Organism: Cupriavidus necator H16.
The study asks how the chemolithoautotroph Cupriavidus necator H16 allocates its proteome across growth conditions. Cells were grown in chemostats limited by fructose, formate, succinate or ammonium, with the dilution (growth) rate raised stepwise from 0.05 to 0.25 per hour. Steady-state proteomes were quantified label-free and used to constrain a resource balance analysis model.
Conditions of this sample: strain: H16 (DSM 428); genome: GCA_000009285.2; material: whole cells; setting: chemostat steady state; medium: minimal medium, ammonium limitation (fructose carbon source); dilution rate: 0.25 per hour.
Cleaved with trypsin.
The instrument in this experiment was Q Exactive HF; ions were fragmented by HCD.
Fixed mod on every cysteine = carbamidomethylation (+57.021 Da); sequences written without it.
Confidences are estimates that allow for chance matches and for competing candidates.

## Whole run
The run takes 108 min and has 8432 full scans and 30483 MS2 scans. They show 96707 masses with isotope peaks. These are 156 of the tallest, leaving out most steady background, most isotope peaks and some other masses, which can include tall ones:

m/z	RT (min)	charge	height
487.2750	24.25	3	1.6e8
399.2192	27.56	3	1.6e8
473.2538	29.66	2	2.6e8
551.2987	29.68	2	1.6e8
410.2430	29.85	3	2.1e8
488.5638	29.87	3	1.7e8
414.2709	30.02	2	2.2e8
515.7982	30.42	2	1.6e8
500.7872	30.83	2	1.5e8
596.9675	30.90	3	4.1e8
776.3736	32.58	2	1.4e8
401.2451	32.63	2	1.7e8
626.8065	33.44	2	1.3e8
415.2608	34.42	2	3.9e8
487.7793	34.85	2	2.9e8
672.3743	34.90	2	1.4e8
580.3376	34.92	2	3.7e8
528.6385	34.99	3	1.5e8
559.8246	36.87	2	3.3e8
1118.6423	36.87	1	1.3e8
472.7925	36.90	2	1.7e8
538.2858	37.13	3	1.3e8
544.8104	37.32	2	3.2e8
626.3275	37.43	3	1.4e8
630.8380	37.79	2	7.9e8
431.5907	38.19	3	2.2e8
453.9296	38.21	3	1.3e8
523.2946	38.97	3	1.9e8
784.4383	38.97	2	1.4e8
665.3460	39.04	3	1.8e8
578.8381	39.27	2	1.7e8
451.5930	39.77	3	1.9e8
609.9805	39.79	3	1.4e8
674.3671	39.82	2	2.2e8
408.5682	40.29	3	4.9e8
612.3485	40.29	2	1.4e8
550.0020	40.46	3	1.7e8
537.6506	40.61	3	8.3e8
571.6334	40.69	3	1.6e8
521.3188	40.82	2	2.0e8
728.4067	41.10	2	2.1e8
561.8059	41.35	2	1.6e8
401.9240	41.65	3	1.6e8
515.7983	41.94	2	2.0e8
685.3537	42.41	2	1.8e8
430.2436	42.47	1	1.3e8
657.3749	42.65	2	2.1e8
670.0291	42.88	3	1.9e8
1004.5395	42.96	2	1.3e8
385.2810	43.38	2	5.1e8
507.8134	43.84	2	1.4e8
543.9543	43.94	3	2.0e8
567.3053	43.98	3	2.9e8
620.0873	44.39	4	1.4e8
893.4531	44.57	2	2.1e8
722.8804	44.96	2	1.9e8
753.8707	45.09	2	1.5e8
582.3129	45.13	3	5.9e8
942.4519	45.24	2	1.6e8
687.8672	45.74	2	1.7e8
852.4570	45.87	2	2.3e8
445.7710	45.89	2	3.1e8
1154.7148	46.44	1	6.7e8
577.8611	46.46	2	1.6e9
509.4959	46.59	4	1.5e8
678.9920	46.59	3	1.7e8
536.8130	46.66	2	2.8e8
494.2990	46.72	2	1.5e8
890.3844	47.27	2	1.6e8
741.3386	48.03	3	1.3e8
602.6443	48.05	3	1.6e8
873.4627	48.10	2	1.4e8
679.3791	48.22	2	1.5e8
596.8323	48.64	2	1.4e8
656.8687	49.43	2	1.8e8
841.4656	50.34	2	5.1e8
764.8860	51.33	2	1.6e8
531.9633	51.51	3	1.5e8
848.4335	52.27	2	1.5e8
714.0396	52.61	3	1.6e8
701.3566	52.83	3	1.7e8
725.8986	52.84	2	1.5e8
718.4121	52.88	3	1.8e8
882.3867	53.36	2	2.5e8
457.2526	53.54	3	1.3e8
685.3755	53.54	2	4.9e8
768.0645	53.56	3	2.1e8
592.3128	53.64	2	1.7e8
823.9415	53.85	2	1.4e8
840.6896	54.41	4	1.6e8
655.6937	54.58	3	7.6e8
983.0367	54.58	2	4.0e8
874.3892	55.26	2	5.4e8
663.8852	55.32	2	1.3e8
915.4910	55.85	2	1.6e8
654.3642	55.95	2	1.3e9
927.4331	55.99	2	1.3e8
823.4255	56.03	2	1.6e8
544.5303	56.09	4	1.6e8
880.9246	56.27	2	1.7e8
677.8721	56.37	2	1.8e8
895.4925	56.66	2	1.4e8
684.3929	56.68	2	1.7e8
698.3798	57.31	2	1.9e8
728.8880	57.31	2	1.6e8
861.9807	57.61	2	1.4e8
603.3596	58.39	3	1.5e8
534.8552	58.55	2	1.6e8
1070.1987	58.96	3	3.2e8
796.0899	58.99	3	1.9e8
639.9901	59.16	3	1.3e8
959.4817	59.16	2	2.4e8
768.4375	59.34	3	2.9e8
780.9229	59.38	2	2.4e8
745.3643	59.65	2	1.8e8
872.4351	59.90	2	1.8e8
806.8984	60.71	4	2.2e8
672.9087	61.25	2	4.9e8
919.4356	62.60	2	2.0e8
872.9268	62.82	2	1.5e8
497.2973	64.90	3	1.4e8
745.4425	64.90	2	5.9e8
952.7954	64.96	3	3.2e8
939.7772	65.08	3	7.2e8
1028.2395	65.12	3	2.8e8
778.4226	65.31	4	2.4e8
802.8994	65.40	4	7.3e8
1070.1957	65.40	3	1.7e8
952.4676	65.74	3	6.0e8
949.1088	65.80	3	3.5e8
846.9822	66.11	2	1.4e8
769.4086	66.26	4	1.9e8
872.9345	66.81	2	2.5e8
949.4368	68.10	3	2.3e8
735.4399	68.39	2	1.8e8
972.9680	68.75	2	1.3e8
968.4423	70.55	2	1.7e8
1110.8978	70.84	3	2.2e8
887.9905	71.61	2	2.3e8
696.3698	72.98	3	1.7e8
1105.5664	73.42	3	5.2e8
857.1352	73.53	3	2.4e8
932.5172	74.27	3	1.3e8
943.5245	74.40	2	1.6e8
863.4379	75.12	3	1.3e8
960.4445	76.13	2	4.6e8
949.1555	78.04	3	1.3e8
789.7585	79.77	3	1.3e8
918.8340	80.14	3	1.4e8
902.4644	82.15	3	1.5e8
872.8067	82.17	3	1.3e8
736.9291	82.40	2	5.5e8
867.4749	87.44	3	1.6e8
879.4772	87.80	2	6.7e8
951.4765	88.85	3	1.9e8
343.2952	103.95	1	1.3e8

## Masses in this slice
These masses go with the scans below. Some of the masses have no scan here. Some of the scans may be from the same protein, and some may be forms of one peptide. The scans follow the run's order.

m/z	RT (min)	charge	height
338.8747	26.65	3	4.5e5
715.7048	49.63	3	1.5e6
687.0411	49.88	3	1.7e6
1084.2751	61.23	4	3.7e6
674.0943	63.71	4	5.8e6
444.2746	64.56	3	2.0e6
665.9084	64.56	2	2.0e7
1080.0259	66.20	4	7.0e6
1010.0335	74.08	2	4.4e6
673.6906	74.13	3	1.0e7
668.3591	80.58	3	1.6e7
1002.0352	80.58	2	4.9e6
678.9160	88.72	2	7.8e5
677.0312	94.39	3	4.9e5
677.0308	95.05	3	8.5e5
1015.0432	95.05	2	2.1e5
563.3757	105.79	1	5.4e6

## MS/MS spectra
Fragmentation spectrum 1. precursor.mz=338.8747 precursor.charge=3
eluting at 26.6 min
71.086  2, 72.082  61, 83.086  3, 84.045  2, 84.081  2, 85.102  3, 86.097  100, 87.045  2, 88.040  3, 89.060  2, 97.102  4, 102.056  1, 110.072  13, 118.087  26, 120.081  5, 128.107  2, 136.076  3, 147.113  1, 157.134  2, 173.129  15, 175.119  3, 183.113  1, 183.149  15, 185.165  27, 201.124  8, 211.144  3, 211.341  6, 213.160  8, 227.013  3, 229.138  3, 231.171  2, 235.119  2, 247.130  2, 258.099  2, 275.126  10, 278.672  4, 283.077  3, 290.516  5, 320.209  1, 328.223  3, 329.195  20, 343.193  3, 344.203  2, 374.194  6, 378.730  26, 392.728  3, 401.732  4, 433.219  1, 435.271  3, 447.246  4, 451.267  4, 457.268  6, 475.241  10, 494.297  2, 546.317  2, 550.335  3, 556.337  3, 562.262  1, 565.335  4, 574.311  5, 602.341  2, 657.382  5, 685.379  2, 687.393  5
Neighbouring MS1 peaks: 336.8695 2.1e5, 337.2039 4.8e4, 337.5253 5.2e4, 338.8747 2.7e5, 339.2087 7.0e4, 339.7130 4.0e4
Assigned peaks:
| m/z | ion |
|---|---|
| 118.09 | y1+ +V |
| 231.17 | y2+ +I |
| 328.22 | y3+ +P |
| 602.34 | y5+ +HH |
| 401.73 | y7++ +TV |
| 451.27 | y8++ +V |
| 213.16 | b2+ +LV |
| 550.34 | b5+ +TVH |
| 687.39 | b6+ +H |
| 344.20 | b6++ |
| 392.73 | b7++ +P |
| 185.17 | a2+ |
| 173.13 | int. VT-CO |
| 183.11 | int. VT-H2O |
| 183.15 | int. PI-CO |
| 201.12 | int. VT |
| 211.14 | int. PI |
| 235.12 | int. HP |
| 247.13 | int. HH-CO |
| 275.13 | int. HH |
| 374.19 | int. VHH |
| 475.24 | int. TVHH |
| 72.08 | immonium V |
| 86.10 | immonium L/I |
| 110.07 | immonium H |
Possible identities:
1. LVTVHHPIV	0.99
Source protein: Urease subunit gamma (ureA, O30334)

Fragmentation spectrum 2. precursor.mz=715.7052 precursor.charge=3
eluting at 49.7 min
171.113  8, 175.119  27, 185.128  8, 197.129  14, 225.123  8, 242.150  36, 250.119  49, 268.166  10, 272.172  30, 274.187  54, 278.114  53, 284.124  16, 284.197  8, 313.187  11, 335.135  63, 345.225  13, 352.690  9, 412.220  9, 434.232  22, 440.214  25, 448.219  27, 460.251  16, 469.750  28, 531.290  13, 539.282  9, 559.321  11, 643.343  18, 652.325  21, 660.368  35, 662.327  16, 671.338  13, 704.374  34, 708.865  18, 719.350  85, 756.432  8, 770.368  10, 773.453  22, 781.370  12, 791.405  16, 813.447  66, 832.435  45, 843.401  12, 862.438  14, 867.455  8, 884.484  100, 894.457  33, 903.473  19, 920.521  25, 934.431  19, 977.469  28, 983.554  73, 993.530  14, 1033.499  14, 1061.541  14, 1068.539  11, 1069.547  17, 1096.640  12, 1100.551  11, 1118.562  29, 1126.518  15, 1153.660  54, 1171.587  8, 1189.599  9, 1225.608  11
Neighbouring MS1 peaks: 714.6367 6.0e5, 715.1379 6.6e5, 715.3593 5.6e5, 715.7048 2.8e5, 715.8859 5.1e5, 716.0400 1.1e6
Assigned peaks:
| m/z | ion |
|---|---|
| 175.12 | y1+ +R |
| 274.19 | y2+ +V |
| 460.25 | y4+ +AD |
| 531.29 | y5+ +A |
| 662.33 | y6+ +M |
| 719.35 | y7+ +G |
| 832.44 | y8+ +I |
| 903.47 | y9+ +A |
| 1061.54 | y11+ +GT |
| 1118.56 | y12+ +G |
| 1189.60 | y13+ +A |
| 242.15 | b2+ +IQ |
| 313.19 | b3+ +A |
| 671.34 | b7+ |
| 1100.55 | y12-H2O+ |
| 1171.59 | y13-H2O+ |
| 225.12 | b2-NH3+ |
| 867.46 | b9-H2O+ |
| 1225.61 | b14-NH3+ |
| 643.34 | a7+ |
Possible identities:
1. IQAAADTITAAGGTAIGMAADVR	0.99
Source protein: SDR family oxidoreductase (H16_A3592, Q0K5S1)

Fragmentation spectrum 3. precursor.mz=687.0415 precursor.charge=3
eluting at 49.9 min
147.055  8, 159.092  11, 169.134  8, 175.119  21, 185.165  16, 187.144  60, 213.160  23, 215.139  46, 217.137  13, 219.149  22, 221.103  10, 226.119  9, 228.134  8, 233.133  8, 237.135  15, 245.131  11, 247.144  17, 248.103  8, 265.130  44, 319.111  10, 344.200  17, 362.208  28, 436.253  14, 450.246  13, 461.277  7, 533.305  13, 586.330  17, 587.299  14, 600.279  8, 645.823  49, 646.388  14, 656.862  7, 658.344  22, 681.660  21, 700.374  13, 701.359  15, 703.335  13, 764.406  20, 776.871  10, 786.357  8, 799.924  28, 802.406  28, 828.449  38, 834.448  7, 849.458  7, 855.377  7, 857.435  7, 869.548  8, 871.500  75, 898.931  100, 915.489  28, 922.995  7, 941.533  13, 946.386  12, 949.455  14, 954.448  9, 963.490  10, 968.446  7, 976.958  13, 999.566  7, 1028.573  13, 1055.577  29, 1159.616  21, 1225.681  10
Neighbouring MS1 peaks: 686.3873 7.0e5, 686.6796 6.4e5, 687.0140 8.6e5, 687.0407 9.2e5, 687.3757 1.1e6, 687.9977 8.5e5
Assigned peaks:
| m/z | ion |
|---|---|
| 175.12 | y1+ +R |
| 450.25 | y4+ +GFA |
| 658.34 | y6+ +AH |
| 828.45 | y8+ +GI |
| 941.53 | y9+ +L |
| 1055.58 | y10+ +N |
| 1225.68 | y12+ +GI |
| 656.86 | y13++ +S |
| 700.37 | y14++ +S |
| 764.41 | y16++ +GA |
| 799.92 | y17++ +A |
| 849.46 | y18++ +V |
| 923.00 | y19++ +F |
| 215.14 | b2+ +TI |
| 362.21 | b3+ +F |
| 461.28 | b4+ +V |
| 344.20 | b3-H2O+ |
| 187.14 | a2+ |
| 228.13 | int. VAG |
Possible identities:
1. TIFVAGASSGINLGIAHGFAR	0.99
Source protein: SDR family oxidoreductase (H16_A3592, Q0K5S1)
Further peaks fit a co-eluting peptide: GHELYWCLQPQLTLSGR, 3+, precursor 686.68. Ions: y5+ 533.31, b5+ 600.28, y6+ 646.39, b6+ 786.36, y8+ 871.50, b7+ 946.39, y9+ 999.57

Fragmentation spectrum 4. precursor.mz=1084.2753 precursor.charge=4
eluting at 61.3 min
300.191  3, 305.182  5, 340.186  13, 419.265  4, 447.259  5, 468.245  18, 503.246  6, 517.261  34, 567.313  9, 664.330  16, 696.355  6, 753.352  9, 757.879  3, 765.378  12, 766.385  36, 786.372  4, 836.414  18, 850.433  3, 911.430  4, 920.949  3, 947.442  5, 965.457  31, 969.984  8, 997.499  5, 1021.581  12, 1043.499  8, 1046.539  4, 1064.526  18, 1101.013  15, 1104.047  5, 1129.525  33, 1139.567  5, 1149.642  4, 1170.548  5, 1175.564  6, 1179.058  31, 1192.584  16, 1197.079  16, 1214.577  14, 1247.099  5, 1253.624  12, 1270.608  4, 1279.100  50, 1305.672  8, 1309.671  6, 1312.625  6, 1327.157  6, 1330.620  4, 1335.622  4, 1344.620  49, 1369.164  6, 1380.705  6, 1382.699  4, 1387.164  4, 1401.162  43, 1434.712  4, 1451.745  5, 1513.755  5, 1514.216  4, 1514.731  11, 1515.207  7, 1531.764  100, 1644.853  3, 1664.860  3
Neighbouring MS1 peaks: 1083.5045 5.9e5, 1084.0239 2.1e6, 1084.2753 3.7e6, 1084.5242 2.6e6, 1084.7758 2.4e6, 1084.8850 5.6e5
Assigned peaks:
| m/z | ion |
|---|---|
| 305.18 | y3+ +GTK |
| 517.26 | y5+ +PD |
| 664.33 | y6+ +F |
| 765.38 | y7+ +T |
| 836.41 | y8+ +A |
| 965.46 | y9+ +E |
| 1064.53 | y10+ +V |
| 1192.58 | y11+ +Q |
| 1305.67 | y12+ +I |
| 1434.71 | y13+ +E |
| 1531.76 | y14+ +P |
| 766.39 | y14++ |
| 1644.85 | y15+ +I |
| 1247.10 | y23++ |
| 911.43 | b8+ |
| 1170.55 | b11+ +GTT |
| 1382.70 | b13+ +VL |
| 969.98 | b18++ |
| 1043.50 | b19++ +M[+15.9949] |
| 1101.01 | b20++ +D |
| 1129.53 | b21++ +G |
| 753.35 | b21+++ |
| 1179.06 | b22++ +V |
| 786.37 | b22+++ |
| 1214.58 | b23++ +A |
| 1279.10 | b24++ +E |
| 1344.62 | b25++ +M |
| 1401.16 | b26++ +I |
| 1514.22 | b28++ +PE |
| 947.44 | y9-H2O+ |
| 1175.56 | y11-NH3+ |
| 1513.76 | y14-H2O+ |
| 1514.73 | y14-NH3+ |
| 757.88 | y14-NH3++ |
| 1335.62 | b25-H2O++ |
| 340.19 | int. IPE |
| 468.25 | int. PEIQ |
| 567.31 | int. PEIQV |
| 696.36 | int. PEIQVE |
Possible identities:
1. TVAELMHEGTTVLGREDVM[+15.9949]DGVAEMIPEIQVEATFPDGTK with an M+2 precursor	0.99
Source protein: Urease subunit gamma (ureA, O30334)

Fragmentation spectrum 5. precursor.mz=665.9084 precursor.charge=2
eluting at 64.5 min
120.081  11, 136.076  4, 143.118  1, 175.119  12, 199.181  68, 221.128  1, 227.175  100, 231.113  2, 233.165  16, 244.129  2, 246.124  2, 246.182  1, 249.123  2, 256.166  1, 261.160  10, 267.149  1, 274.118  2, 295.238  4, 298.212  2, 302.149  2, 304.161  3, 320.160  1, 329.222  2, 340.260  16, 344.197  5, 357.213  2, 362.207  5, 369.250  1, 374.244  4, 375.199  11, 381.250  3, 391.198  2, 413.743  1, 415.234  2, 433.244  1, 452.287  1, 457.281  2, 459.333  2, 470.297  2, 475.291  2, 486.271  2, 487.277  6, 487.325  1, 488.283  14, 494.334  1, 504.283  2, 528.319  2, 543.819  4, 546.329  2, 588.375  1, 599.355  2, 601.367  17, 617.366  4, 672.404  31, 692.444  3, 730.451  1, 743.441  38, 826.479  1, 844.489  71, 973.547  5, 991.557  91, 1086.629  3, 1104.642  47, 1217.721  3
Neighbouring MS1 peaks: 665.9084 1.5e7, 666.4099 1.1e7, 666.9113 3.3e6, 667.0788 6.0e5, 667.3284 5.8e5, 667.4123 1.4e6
Assigned peaks:
| m/z | ion |
|---|---|
| 175.12 | y1+ +R |
| 304.16 | y2+ +E |
| 375.20 | y3+ +A |
| 488.28 | y4+ +L |
| 601.37 | y5+ +L |
| 672.40 | y6+ +A |
| 743.44 | y7+ +A |
| 844.49 | y8+ +T |
| 991.56 | y9+ +F |
| 1104.64 | y10+ +I |
| 1217.72 | y11+ +L |
| 227.18 | b2+ +LL |
| 340.26 | b3+ +I |
| 487.33 | b4+ +F |
| 588.38 | b5+ +T |
| 730.45 | b7+ +AA |
| 826.48 | y8-H2O+ |
| 413.74 | y8-H2O++ |
| 973.55 | y9-H2O+ |
| 487.28 | y9-H2O++ |
| 1086.63 | y10-H2O+ |
| 543.82 | y10-H2O++ |
| 199.18 | a2+ |
| 459.33 | a4+ |
| 221.13 | int. FT-CO |
| 231.11 | int. FT-H2O |
| 233.17 | int. IF-CO |
| 244.13 | int. TAA |
| 249.12 | int. FT |
| 256.17 | int. AAL |
| 261.16 | int. IF |
| 298.21 | int. ALL |
| 302.15 | int. FTA-H2O |
| 320.16 | int. FTA |
| 344.20 | int. IFT-H2O |
| 357.21 | int. TAAL |
| 362.21 | int. IFT |
| 369.25 | int. AALL |
| 374.24 | int. LIF |
| 391.20 | int. FTAA |
| 433.24 | int. IFTA |
| 475.29 | int. LIFT |
| 120.08 | immonium F |
Possible identities:
1. LLIFTAALLAER	0.99
Source protein: Urease subunit gamma (ureA, O30334)

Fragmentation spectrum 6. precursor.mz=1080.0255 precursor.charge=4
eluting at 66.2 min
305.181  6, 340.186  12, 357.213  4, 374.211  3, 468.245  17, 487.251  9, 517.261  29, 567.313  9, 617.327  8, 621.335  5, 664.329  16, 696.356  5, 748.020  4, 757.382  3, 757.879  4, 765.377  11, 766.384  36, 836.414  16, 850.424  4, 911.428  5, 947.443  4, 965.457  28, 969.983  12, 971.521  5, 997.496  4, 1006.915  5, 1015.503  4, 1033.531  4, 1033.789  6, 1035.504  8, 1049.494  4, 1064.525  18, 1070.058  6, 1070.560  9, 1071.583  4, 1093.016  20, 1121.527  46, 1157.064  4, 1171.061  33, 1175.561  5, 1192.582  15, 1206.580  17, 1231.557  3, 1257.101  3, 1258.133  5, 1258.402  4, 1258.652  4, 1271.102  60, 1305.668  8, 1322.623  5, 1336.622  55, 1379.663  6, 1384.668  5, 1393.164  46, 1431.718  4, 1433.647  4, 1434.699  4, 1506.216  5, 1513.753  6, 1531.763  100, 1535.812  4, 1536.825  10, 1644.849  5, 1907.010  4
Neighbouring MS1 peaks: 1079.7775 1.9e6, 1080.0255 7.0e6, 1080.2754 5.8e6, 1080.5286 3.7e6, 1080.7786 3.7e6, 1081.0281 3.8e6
Assigned peaks:
| m/z | ion |
|---|---|
| 305.18 | y3+ +GTK |
| 517.26 | y5+ +PD |
| 664.33 | y6+ +F |
| 765.38 | y7+ +T |
| 836.41 | y8+ +A |
| 965.46 | y9+ +E |
| 1064.53 | y10+ +V |
| 1192.58 | y11+ +Q |
| 1305.67 | y12+ +I |
| 1434.70 | y13+ +E |
| 1531.76 | y14+ +P |
| 766.38 | y14++ |
| 1644.85 | y15+ +I |
| 911.43 | b8+ |
| 969.98 | b18++ |
| 1035.50 | b19++ +M |
| 1093.02 | b20++ +D |
| 1121.53 | b21++ +G |
| 748.02 | b21+++ |
| 1171.06 | b22++ +V |
| 1206.58 | b23++ +A |
| 1271.10 | b24++ +E |
| 1336.62 | b25++ +M |
| 1393.16 | b26++ +I |
| 1506.22 | b28++ +PE |
| 947.44 | y9-H2O+ |
| 1175.56 | y11-NH3+ |
| 1513.75 | y14-H2O+ |
| 757.38 | y14-H2O++ |
| 757.88 | y14-NH3++ |
| 340.19 | int. IPE |
| 468.25 | int. PEIQ |
| 567.31 | int. PEIQV |
| 696.36 | int. PEIQVE |
Possible identities:
1. TVAELMHEGTTVLGREDVMDGVAEMIPEIQVEATFPDGTK with an M+1 precursor	0.99
Source protein: Urease subunit gamma (ureA, O30334)

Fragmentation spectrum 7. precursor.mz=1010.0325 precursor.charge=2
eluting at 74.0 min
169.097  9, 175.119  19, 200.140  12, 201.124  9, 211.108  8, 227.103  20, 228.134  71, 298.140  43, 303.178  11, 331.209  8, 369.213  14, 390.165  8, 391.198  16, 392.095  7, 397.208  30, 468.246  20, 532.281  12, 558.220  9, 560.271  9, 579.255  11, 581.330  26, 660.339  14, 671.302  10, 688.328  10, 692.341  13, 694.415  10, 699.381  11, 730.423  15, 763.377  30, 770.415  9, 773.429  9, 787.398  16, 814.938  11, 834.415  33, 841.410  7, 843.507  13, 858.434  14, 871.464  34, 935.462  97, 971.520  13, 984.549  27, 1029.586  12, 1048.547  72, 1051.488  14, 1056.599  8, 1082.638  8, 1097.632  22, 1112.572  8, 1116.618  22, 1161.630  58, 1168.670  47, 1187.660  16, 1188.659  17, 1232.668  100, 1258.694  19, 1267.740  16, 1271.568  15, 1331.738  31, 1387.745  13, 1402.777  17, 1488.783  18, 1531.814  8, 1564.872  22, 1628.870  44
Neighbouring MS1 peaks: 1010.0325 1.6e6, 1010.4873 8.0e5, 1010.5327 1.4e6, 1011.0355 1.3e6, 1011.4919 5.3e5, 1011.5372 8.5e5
Assigned peaks:
| m/z | ion |
|---|---|
| 175.12 | y1+ +R |
| 303.18 | y3+ +GA |
| 579.26 | y5+ +M[+15.9949]E |
| 692.34 | y6+ +I |
| 763.38 | y7+ +A |
| 834.42 | y8+ +A |
| 935.46 | y9+ +T |
| 1048.55 | y10+ +I |
| 1161.63 | y11+ +L |
| 1232.67 | y12+ +A |
| 1331.74 | y13+ +V |
| 1402.78 | y14+ +A |
| 1531.81 | y15+ +E |
| 1628.87 | y16+ +P |
| 814.94 | y16++ |
| 228.13 | b2+ +LN |
| 391.20 | b3+ +Y |
| 688.33 | b6+ +PEA |
| 787.40 | b7+ +V |
| 858.43 | b8+ +A |
| 971.52 | b9+ +L |
| 699.38 | y7-CH4SO+ |
| 770.42 | y8-CH4SO+ |
| 871.46 | y9-CH4SO+ |
| 984.55 | y10-CH4SO+ |
| 1097.63 | y11-CH4SO+ |
| 1168.67 | y12-CH4SO+ |
| 1267.74 | y13-CH4SO+ |
| 1564.87 | y16-CH4SO+ |
| 211.11 | b2-NH3+ |
| 671.30 | b6-NH3+ |
| 841.41 | b8-NH3+ |
| 200.14 | a2+ |
| 660.34 | a6+ |
| 227.10 | int. PE |
| 298.14 | int. PEA |
| 390.17 | int. YPE |
| 397.21 | int. PEAV |
| 468.25 | int. PEAVA |
| 581.33 | int. PEAVAL |
Possible identities:
1. LNYPEAVALITAAIM[+15.9949]EGAR	0.99
Source protein: Urease subunit gamma (ureA, O30334)

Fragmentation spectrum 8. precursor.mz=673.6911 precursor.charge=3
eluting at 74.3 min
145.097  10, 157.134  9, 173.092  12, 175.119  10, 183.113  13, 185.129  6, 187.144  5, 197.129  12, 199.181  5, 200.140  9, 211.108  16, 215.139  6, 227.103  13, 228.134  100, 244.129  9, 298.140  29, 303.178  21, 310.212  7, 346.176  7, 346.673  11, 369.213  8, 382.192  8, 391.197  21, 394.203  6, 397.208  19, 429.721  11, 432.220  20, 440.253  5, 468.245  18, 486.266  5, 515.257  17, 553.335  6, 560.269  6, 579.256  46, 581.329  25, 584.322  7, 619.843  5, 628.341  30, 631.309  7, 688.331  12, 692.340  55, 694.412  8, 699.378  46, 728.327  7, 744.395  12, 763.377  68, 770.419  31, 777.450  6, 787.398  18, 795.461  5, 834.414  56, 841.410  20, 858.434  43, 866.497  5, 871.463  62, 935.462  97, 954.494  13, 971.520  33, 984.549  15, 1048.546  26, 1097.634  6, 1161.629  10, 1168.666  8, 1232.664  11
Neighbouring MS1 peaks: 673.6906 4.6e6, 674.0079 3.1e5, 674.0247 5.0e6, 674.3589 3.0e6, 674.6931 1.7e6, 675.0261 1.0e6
The same neutral mass as scan 7, in a different charge state and at about the same time. Shared peaks include that scan's y5+, y6+, y7+, y8+, y9+, y10+, y11+ and y12+.
Assigned peaks:
| m/z | ion |
|---|---|
| 175.12 | y1+ +R |
| 303.18 | y3+ +GA |
| 432.22 | y4+ +E |
| 579.26 | y5+ +M[+15.9949] |
| 692.34 | y6+ +I |
| 346.67 | y6++ |
| 763.38 | y7+ +A |
| 382.19 | y7++ |
| 834.41 | y8+ +A |
| 935.46 | y9+ +T |
| 1048.55 | y10+ +I |
| 1161.63 | y11+ +L |
| 1232.66 | y12+ +A |
| 228.13 | b2+ +LN |
| 391.20 | b3+ +Y |
| 688.33 | b6+ +PEA |
| 787.40 | b7+ +V |
| 858.43 | b8+ +A |
| 971.52 | b9+ +L |
| 515.26 | y5-CH4SO+ |
| 628.34 | y6-CH4SO+ |
| 699.38 | y7-CH4SO+ |
| 770.42 | y8-CH4SO+ |
| 871.46 | y9-CH4SO+ |
| 984.55 | y10-CH4SO+ |
| 1097.63 | y11-CH4SO+ |
| 1168.67 | y12-CH4SO+ |
| 211.11 | b2-NH3+ |
| 841.41 | b8-NH3+ |
| 954.49 | b9-NH3+ |
| 200.14 | a2+ |
| 145.10 | int. TA-CO |
| 157.13 | int. AL-CO |
| 173.09 | int. TA |
| 185.13 | int. AL |
| 187.14 | int. IT-CO |
| 197.13 | int. IT-H2O |
| 215.14 | int. IT |
| 227.10 | int. PE |
| 244.13 | int. TAA |
| 298.14 | int. PEA |
| 397.21 | int. PEAV |
| 468.25 | int. PEAVA |
| 581.33 | int. PEAVAL |
Possible identities:
1. LNYPEAVALITAAIM[+15.9949]EGAR	0.99
Source protein: Urease subunit gamma (ureA, O30334)

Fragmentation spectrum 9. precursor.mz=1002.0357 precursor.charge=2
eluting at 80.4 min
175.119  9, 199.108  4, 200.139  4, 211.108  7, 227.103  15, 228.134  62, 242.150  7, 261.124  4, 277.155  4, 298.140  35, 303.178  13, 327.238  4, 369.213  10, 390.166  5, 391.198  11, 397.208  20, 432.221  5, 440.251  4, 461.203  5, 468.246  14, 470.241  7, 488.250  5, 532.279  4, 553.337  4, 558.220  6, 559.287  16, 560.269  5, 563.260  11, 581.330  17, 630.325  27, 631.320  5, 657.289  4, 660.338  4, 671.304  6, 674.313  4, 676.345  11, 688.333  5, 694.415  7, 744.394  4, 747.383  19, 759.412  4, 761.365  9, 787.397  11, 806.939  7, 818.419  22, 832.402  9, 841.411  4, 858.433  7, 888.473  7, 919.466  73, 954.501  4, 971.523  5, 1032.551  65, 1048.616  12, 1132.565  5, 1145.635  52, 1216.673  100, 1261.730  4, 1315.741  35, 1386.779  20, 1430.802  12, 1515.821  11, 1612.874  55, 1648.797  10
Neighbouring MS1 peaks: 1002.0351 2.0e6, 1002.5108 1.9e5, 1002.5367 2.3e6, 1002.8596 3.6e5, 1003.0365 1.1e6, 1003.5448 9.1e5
Compared with scan 7, the neutral mass is about 15.99 Da lighter. Shared peaks include scan 7's b2+, b3+, b6+, b7+, b8+, b9+, y1+ and y3+. Moved by the same mass: scan 7's y5+ to 563.26, y6+ to 676.35, y7+ to 747.38, y8+ to 818.42, y9+ to 919.47.
Assigned peaks:
| m/z | ion |
|---|---|
| 175.12 | y1+ +R |
| 303.18 | y3+ +GA |
| 432.22 | y4+ +E |
| 563.26 | y5+ +M |
| 676.35 | y6+ +I |
| 747.38 | y7+ +A |
| 818.42 | y8+ +A |
| 919.47 | y9+ +T |
| 1032.55 | y10+ +I |
| 1145.64 | y11+ +L |
| 1216.67 | y12+ +A |
| 1315.74 | y13+ +V |
| 1386.78 | y14+ +A |
| 1515.82 | y15+ +E |
| 1612.87 | y16+ +P |
| 806.94 | y16++ |
| 888.47 | y17++ +Y |
| 228.13 | b2+ +LN |
| 391.20 | b3+ +Y |
| 488.25 | b4+ +P |
| 688.33 | b6+ +EA |
| 787.40 | b7+ +V |
| 858.43 | b8+ +A |
| 971.52 | b9+ +L |
| 211.11 | b2-NH3+ |
| 470.24 | b4-H2O+ |
| 671.30 | b6-NH3+ |
| 841.41 | b8-NH3+ |
| 954.50 | b9-NH3+ |
| 200.14 | a2+ |
| 660.34 | a6+ |
| 199.11 | int. PE-CO |
| 227.10 | int. PE |
| 242.15 | int. AVA |
| 261.12 | int. YP |
| 298.14 | int. PEA |
| 390.17 | int. YPE |
| 397.21 | int. PEAV |
| 461.20 | int. YPEA |
| 468.25 | int. PEAVA |
| 581.33 | int. PEAVAL |
Possible identities:
1. LNYPEAVALITAAIMEGAR	0.99
Source protein: Urease subunit gamma (ureA, O30334)

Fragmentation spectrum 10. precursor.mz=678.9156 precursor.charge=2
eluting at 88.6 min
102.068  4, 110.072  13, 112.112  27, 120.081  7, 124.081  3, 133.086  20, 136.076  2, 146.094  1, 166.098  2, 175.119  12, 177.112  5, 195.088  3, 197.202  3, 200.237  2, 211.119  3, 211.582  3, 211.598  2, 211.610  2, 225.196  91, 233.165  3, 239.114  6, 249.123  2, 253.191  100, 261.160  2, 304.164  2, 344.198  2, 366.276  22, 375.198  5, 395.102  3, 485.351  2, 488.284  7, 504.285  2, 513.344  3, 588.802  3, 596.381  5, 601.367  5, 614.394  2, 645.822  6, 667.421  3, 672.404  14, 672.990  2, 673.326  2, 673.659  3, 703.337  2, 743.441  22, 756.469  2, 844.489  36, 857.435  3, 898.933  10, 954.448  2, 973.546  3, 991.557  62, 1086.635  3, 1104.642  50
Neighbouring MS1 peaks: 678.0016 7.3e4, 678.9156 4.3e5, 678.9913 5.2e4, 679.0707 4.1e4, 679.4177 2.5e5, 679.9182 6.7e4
Against scan 5, this peptide measures about 26.01 Da heavier. The peaks in common include that scan's y3+, y4+, y5+, y6+, y7+, y8+, y9+ and y10+. Shifted by that mass: scan 5's b2+ to 253.19, b3+ to 366.28, b4+ to 513.34, b5+ to 614.39, b7+ to 756.47.
Assigned peaks:
| m/z | ion |
|---|---|
| 175.12 | y1+ +R |
| 304.16 | y2+ +E |
| 375.20 | y3+ +A |
| 488.28 | y4+ +L |
| 601.37 | y5+ +L |
| 672.40 | y6+ +A |
| 743.44 | y7+ +A |
| 844.49 | y8+ +T |
| 991.56 | y9+ +F |
| 1104.64 | y10+ +I |
| 253.19 | b2+ +[+26.0157]-LL |
| 366.28 | b3+ +I |
| 513.34 | b4+ +F |
| 614.39 | b5+ +T |
| 756.47 | b7+ +AA |
| 973.55 | y9-H2O+ |
| 1086.64 | y10-H2O+ |
| 596.38 | b5-H2O+ |
| 667.42 | b6-H2O+ |
| 112.11 | a1+ |
| 225.20 | a2+ |
| 485.35 | a4+ |
| 233.17 | int. IF-CO |
| 249.12 | int. FT |
| 261.16 | int. IF |
| 120.08 | immonium F |
Possible identities:
1. [+26.0157]-LLIFTAALLAER	0.80
Source protein: Urease subunit gamma (ureA, O30334), if the peptide is right

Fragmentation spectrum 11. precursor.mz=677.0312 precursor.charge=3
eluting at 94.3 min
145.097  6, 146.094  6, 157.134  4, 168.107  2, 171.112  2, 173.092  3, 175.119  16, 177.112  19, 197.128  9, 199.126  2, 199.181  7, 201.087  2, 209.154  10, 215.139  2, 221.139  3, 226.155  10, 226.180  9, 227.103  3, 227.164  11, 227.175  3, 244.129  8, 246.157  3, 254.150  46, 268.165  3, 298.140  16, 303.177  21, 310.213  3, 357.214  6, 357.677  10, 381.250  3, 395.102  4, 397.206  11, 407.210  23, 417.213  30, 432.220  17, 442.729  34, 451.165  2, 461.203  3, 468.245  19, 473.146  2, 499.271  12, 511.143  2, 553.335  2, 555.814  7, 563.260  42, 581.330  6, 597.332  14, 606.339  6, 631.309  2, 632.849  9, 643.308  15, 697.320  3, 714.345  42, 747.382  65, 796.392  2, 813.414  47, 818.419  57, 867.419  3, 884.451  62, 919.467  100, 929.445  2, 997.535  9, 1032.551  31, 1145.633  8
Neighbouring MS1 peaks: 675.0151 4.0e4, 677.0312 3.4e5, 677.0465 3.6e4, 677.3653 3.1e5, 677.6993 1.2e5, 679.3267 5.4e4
Against scan 9, the neutral mass is about 26.01 Da heavier. Recurring here: scan 9's y3+, y4+, y5+, y7+, y8+, y9+, y10+ and y11+. Moved by the same mass: scan 9's b2+ to 254.15, b3+ to 417.21, b6+ to 714.35, b7+ to 813.41, b8+ to 884.45.
Assigned peaks:
| m/z | ion |
|---|---|
| 175.12 | y1+ +R |
| 246.16 | y2+ +A |
| 303.18 | y3+ +G |
| 432.22 | y4+ +E |
| 563.26 | y5+ +M |
| 747.38 | y7+ +AI |
| 818.42 | y8+ +A |
| 919.47 | y9+ +T |
| 1032.55 | y10+ +I |
| 1145.63 | y11+ +L |
| 254.15 | b2+ +[+26.0157]-LN |
| 417.21 | b3+ +Y |
| 643.31 | b5+ +PE |
| 714.35 | b6+ +A |
| 813.41 | b7+ +V |
| 884.45 | b8+ +A |
| 997.54 | b9+ +L |
| 697.32 | b6-NH3+ |
| 796.39 | b7-NH3+ |
| 867.42 | b8-NH3+ |
| 226.16 | a2+ |
| 145.10 | int. TA-CO |
| 171.11 | int. AV |
| 173.09 | int. TA |
| 197.13 | int. IT-H2O |
| 199.18 | int. LI-CO |
| 201.09 | int. EA |
| 215.14 | int. IT |
| 227.10 | int. PE |
| 227.18 | int. LI |
| 244.13 | int. TAA |
| 298.14 | int. PEA |
| 357.21 | int. ITAA |
| 397.21 | int. PEAV |
| 461.20 | int. YPEA |
| 468.25 | int. PEAVA |
| 581.33 | int. PEAVAL |
Possible identities:
1. [+26.0157]-LNYPEAVALITAAIMEGAR	0.80
Source protein: Urease subunit gamma (ureA, O30334), if the peptide is right

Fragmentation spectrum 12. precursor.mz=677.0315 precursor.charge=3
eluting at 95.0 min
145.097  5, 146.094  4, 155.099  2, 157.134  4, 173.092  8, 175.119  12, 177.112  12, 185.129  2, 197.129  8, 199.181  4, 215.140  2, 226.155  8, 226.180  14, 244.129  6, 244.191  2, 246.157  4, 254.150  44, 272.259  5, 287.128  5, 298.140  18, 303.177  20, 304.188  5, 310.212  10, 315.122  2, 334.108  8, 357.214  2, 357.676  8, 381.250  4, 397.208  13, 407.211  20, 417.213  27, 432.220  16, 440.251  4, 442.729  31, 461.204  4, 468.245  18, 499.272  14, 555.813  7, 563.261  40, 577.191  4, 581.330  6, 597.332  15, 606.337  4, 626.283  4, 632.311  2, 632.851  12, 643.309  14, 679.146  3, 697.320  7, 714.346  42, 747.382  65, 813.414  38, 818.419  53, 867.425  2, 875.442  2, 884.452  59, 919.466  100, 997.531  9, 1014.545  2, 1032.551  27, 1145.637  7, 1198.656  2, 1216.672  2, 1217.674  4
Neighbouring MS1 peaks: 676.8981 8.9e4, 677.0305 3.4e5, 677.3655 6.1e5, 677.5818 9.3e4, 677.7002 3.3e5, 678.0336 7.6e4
Relative to scan 9, the neutral mass is about 26.02 Da heavier. Recurring here: that scan's y4+, y5+, y7+, y8+, y9+, y10+, y11+ and y12+. Shifted by that mass: that scan's b2+ to 254.15, b3+ to 417.21, b6+ to 714.35, b7+ to 813.41, b8+ to 884.45.
Assigned peaks:
| m/z | ion |
|---|---|
| 175.12 | y1+ +R |
| 246.16 | y2+ +A |
| 303.18 | y3+ +G |
| 432.22 | y4+ +E |
| 563.26 | y5+ +M |
| 747.38 | y7+ +AI |
| 818.42 | y8+ +A |
| 919.47 | y9+ +T |
| 1032.55 | y10+ +I |
| 1145.64 | y11+ +L |
| 1216.67 | y12+ +A |
| 254.15 | b2+ +[+26.0157]-LN |
| 417.21 | b3+ +Y |
| 643.31 | b5+ +PE |
| 714.35 | b6+ +A |
| 813.41 | b7+ +V |
| 884.45 | b8+ +A |
| 997.53 | b9+ +L |
| 1014.55 | y10-H2O+ |
| 1198.66 | y12-H2O+ |
| 626.28 | b5-NH3+ |
| 697.32 | b6-NH3+ |
| 867.43 | b8-NH3+ |
| 226.16 | a2+ |
| 145.10 | int. TA-CO |
| 157.13 | int. AL-CO |
| 173.09 | int. TA |
| 185.13 | int. AL |
| 197.13 | int. IT-H2O |
| 215.14 | int. IT |
| 244.13 | int. TAA |
| 298.14 | int. PEA |
| 357.21 | int. ITAA |
| 397.21 | int. PEAV |
| 461.20 | int. YPEA |
| 468.25 | int. PEAVA |
| 581.33 | int. PEAVAL |
Possible identities:
1. [+26.0157]-LNYPEAVALITAAIMEGAR	0.75
Source protein: Urease subunit gamma (ureA, O30334), if the peptide is right

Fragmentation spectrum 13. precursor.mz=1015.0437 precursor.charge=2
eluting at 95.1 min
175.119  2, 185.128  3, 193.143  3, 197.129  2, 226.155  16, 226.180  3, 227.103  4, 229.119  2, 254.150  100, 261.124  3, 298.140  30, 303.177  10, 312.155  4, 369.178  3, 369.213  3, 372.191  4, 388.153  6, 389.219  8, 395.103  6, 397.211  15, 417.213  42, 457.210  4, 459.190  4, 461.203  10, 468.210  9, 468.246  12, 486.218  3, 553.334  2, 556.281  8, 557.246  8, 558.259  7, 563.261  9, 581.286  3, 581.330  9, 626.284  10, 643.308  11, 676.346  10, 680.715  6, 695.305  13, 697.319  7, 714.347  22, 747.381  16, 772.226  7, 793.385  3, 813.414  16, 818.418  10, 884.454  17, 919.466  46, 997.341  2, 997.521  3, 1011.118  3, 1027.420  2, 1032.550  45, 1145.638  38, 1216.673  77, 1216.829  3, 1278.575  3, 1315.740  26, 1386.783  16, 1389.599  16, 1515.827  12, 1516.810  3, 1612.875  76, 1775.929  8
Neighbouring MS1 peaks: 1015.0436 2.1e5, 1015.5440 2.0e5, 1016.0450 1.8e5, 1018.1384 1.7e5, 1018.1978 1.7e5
Relative to scan 9, the neutral mass is about 26.02 Da heavier. Recurring here: scan 9's y9+, y10+, y11+, y12+, y13+, y14+, y15+ and y16+. Shifted by that mass: that scan's b2+ to 254.15, b3+ to 417.21, b6+ to 714.35, b7+ to 813.41, b8+ to 884.45.
Assigned peaks:
| m/z | ion |
|---|---|
| 175.12 | y1+ +R |
| 303.18 | y3+ +GA |
| 563.26 | y5+ +ME |
| 676.35 | y6+ +I |
| 747.38 | y7+ +A |
| 818.42 | y8+ +A |
| 919.47 | y9+ +T |
| 1032.55 | y10+ +I |
| 1145.64 | y11+ +L |
| 1216.67 | y12+ +A |
| 1315.74 | y13+ +V |
| 1386.78 | y14+ +A |
| 1515.83 | y15+ +E |
| 1612.88 | y16+ +P |
| 1775.93 | y17+ +Y |
| 254.15 | b2+ +[+26.0157]-LN |
| 417.21 | b3+ +Y |
| 643.31 | b5+ +PE |
| 714.35 | b6+ +A |
| 813.41 | b7+ +V |
| 884.45 | b8+ +A |
| 626.28 | b5-NH3+ |
| 697.32 | b6-NH3+ |
| 226.16 | a2+ |
| 389.22 | a3+ |
| 185.13 | int. AL |
| 227.10 | int. PE |
| 261.12 | int. YP |
| 298.14 | int. PEA |
| 397.21 | int. PEAV |
| 461.20 | int. YPEA |
| 468.25 | int. PEAVA |
| 581.33 | int. PEAVAL |
Possible identities:
1. [+26.0157]-LNYPEAVALITAAIMEGAR	0.85
Source protein: Urease subunit gamma (ureA, O30334)

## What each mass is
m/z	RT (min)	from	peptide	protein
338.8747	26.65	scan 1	LVTVHHPIV	ureA
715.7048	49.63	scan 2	IQAAADTITAAGGTAIGMAADVR	SDR family oxidoreductase (Q0K5S1)
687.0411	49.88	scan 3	TIFVAGASSGINLGIAHGFAR	SDR family oxidoreductase (Q0K5S1)
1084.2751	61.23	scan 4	TVAELMHEGTTVLGREDVM[+15.9949]DGVAEMIPEIQVEATFPDGTK with an M+2 precursor	ureA
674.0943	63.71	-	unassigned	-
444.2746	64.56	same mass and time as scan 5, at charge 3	LLIFTAALLAER	ureA
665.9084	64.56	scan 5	LLIFTAALLAER	ureA
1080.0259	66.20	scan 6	TVAELMHEGTTVLGREDVMDGVAEMIPEIQVEATFPDGTK with an M+1 precursor	ureA
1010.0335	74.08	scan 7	LNYPEAVALITAAIM[+15.9949]EGAR	ureA
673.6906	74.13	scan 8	LNYPEAVALITAAIM[+15.9949]EGAR	ureA
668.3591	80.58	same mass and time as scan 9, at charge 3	LNYPEAVALITAAIMEGAR	ureA
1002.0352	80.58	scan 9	LNYPEAVALITAAIMEGAR	ureA
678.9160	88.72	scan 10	[+26.0157]-LLIFTAALLAER (uncertain)	ureA, if the peptide is right
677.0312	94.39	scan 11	[+26.0157]-LNYPEAVALITAAIMEGAR (uncertain)	ureA, if the peptide is right
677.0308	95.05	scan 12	[+26.0157]-LNYPEAVALITAAIMEGAR (uncertain)	ureA, if the peptide is right
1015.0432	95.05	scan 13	[+26.0157]-LNYPEAVALITAAIMEGAR	ureA
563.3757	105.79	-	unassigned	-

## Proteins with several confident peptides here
- Scans 1, 4, 5, 6, 7, 8, 9 and 13: 4 peptides of Urease subunit gamma (ureA, O30334). These scans cover residues 11-22, 30-48 and 52-100 of its 100 residues. Scans 10, 11 and 12 may belong here too.
- Scans 2 and 3: 2 peptides of SDR family oxidoreductase (H16_A3592, Q0K5S1). These scans cover residues 14-34 and 49-71 of its 267 residues.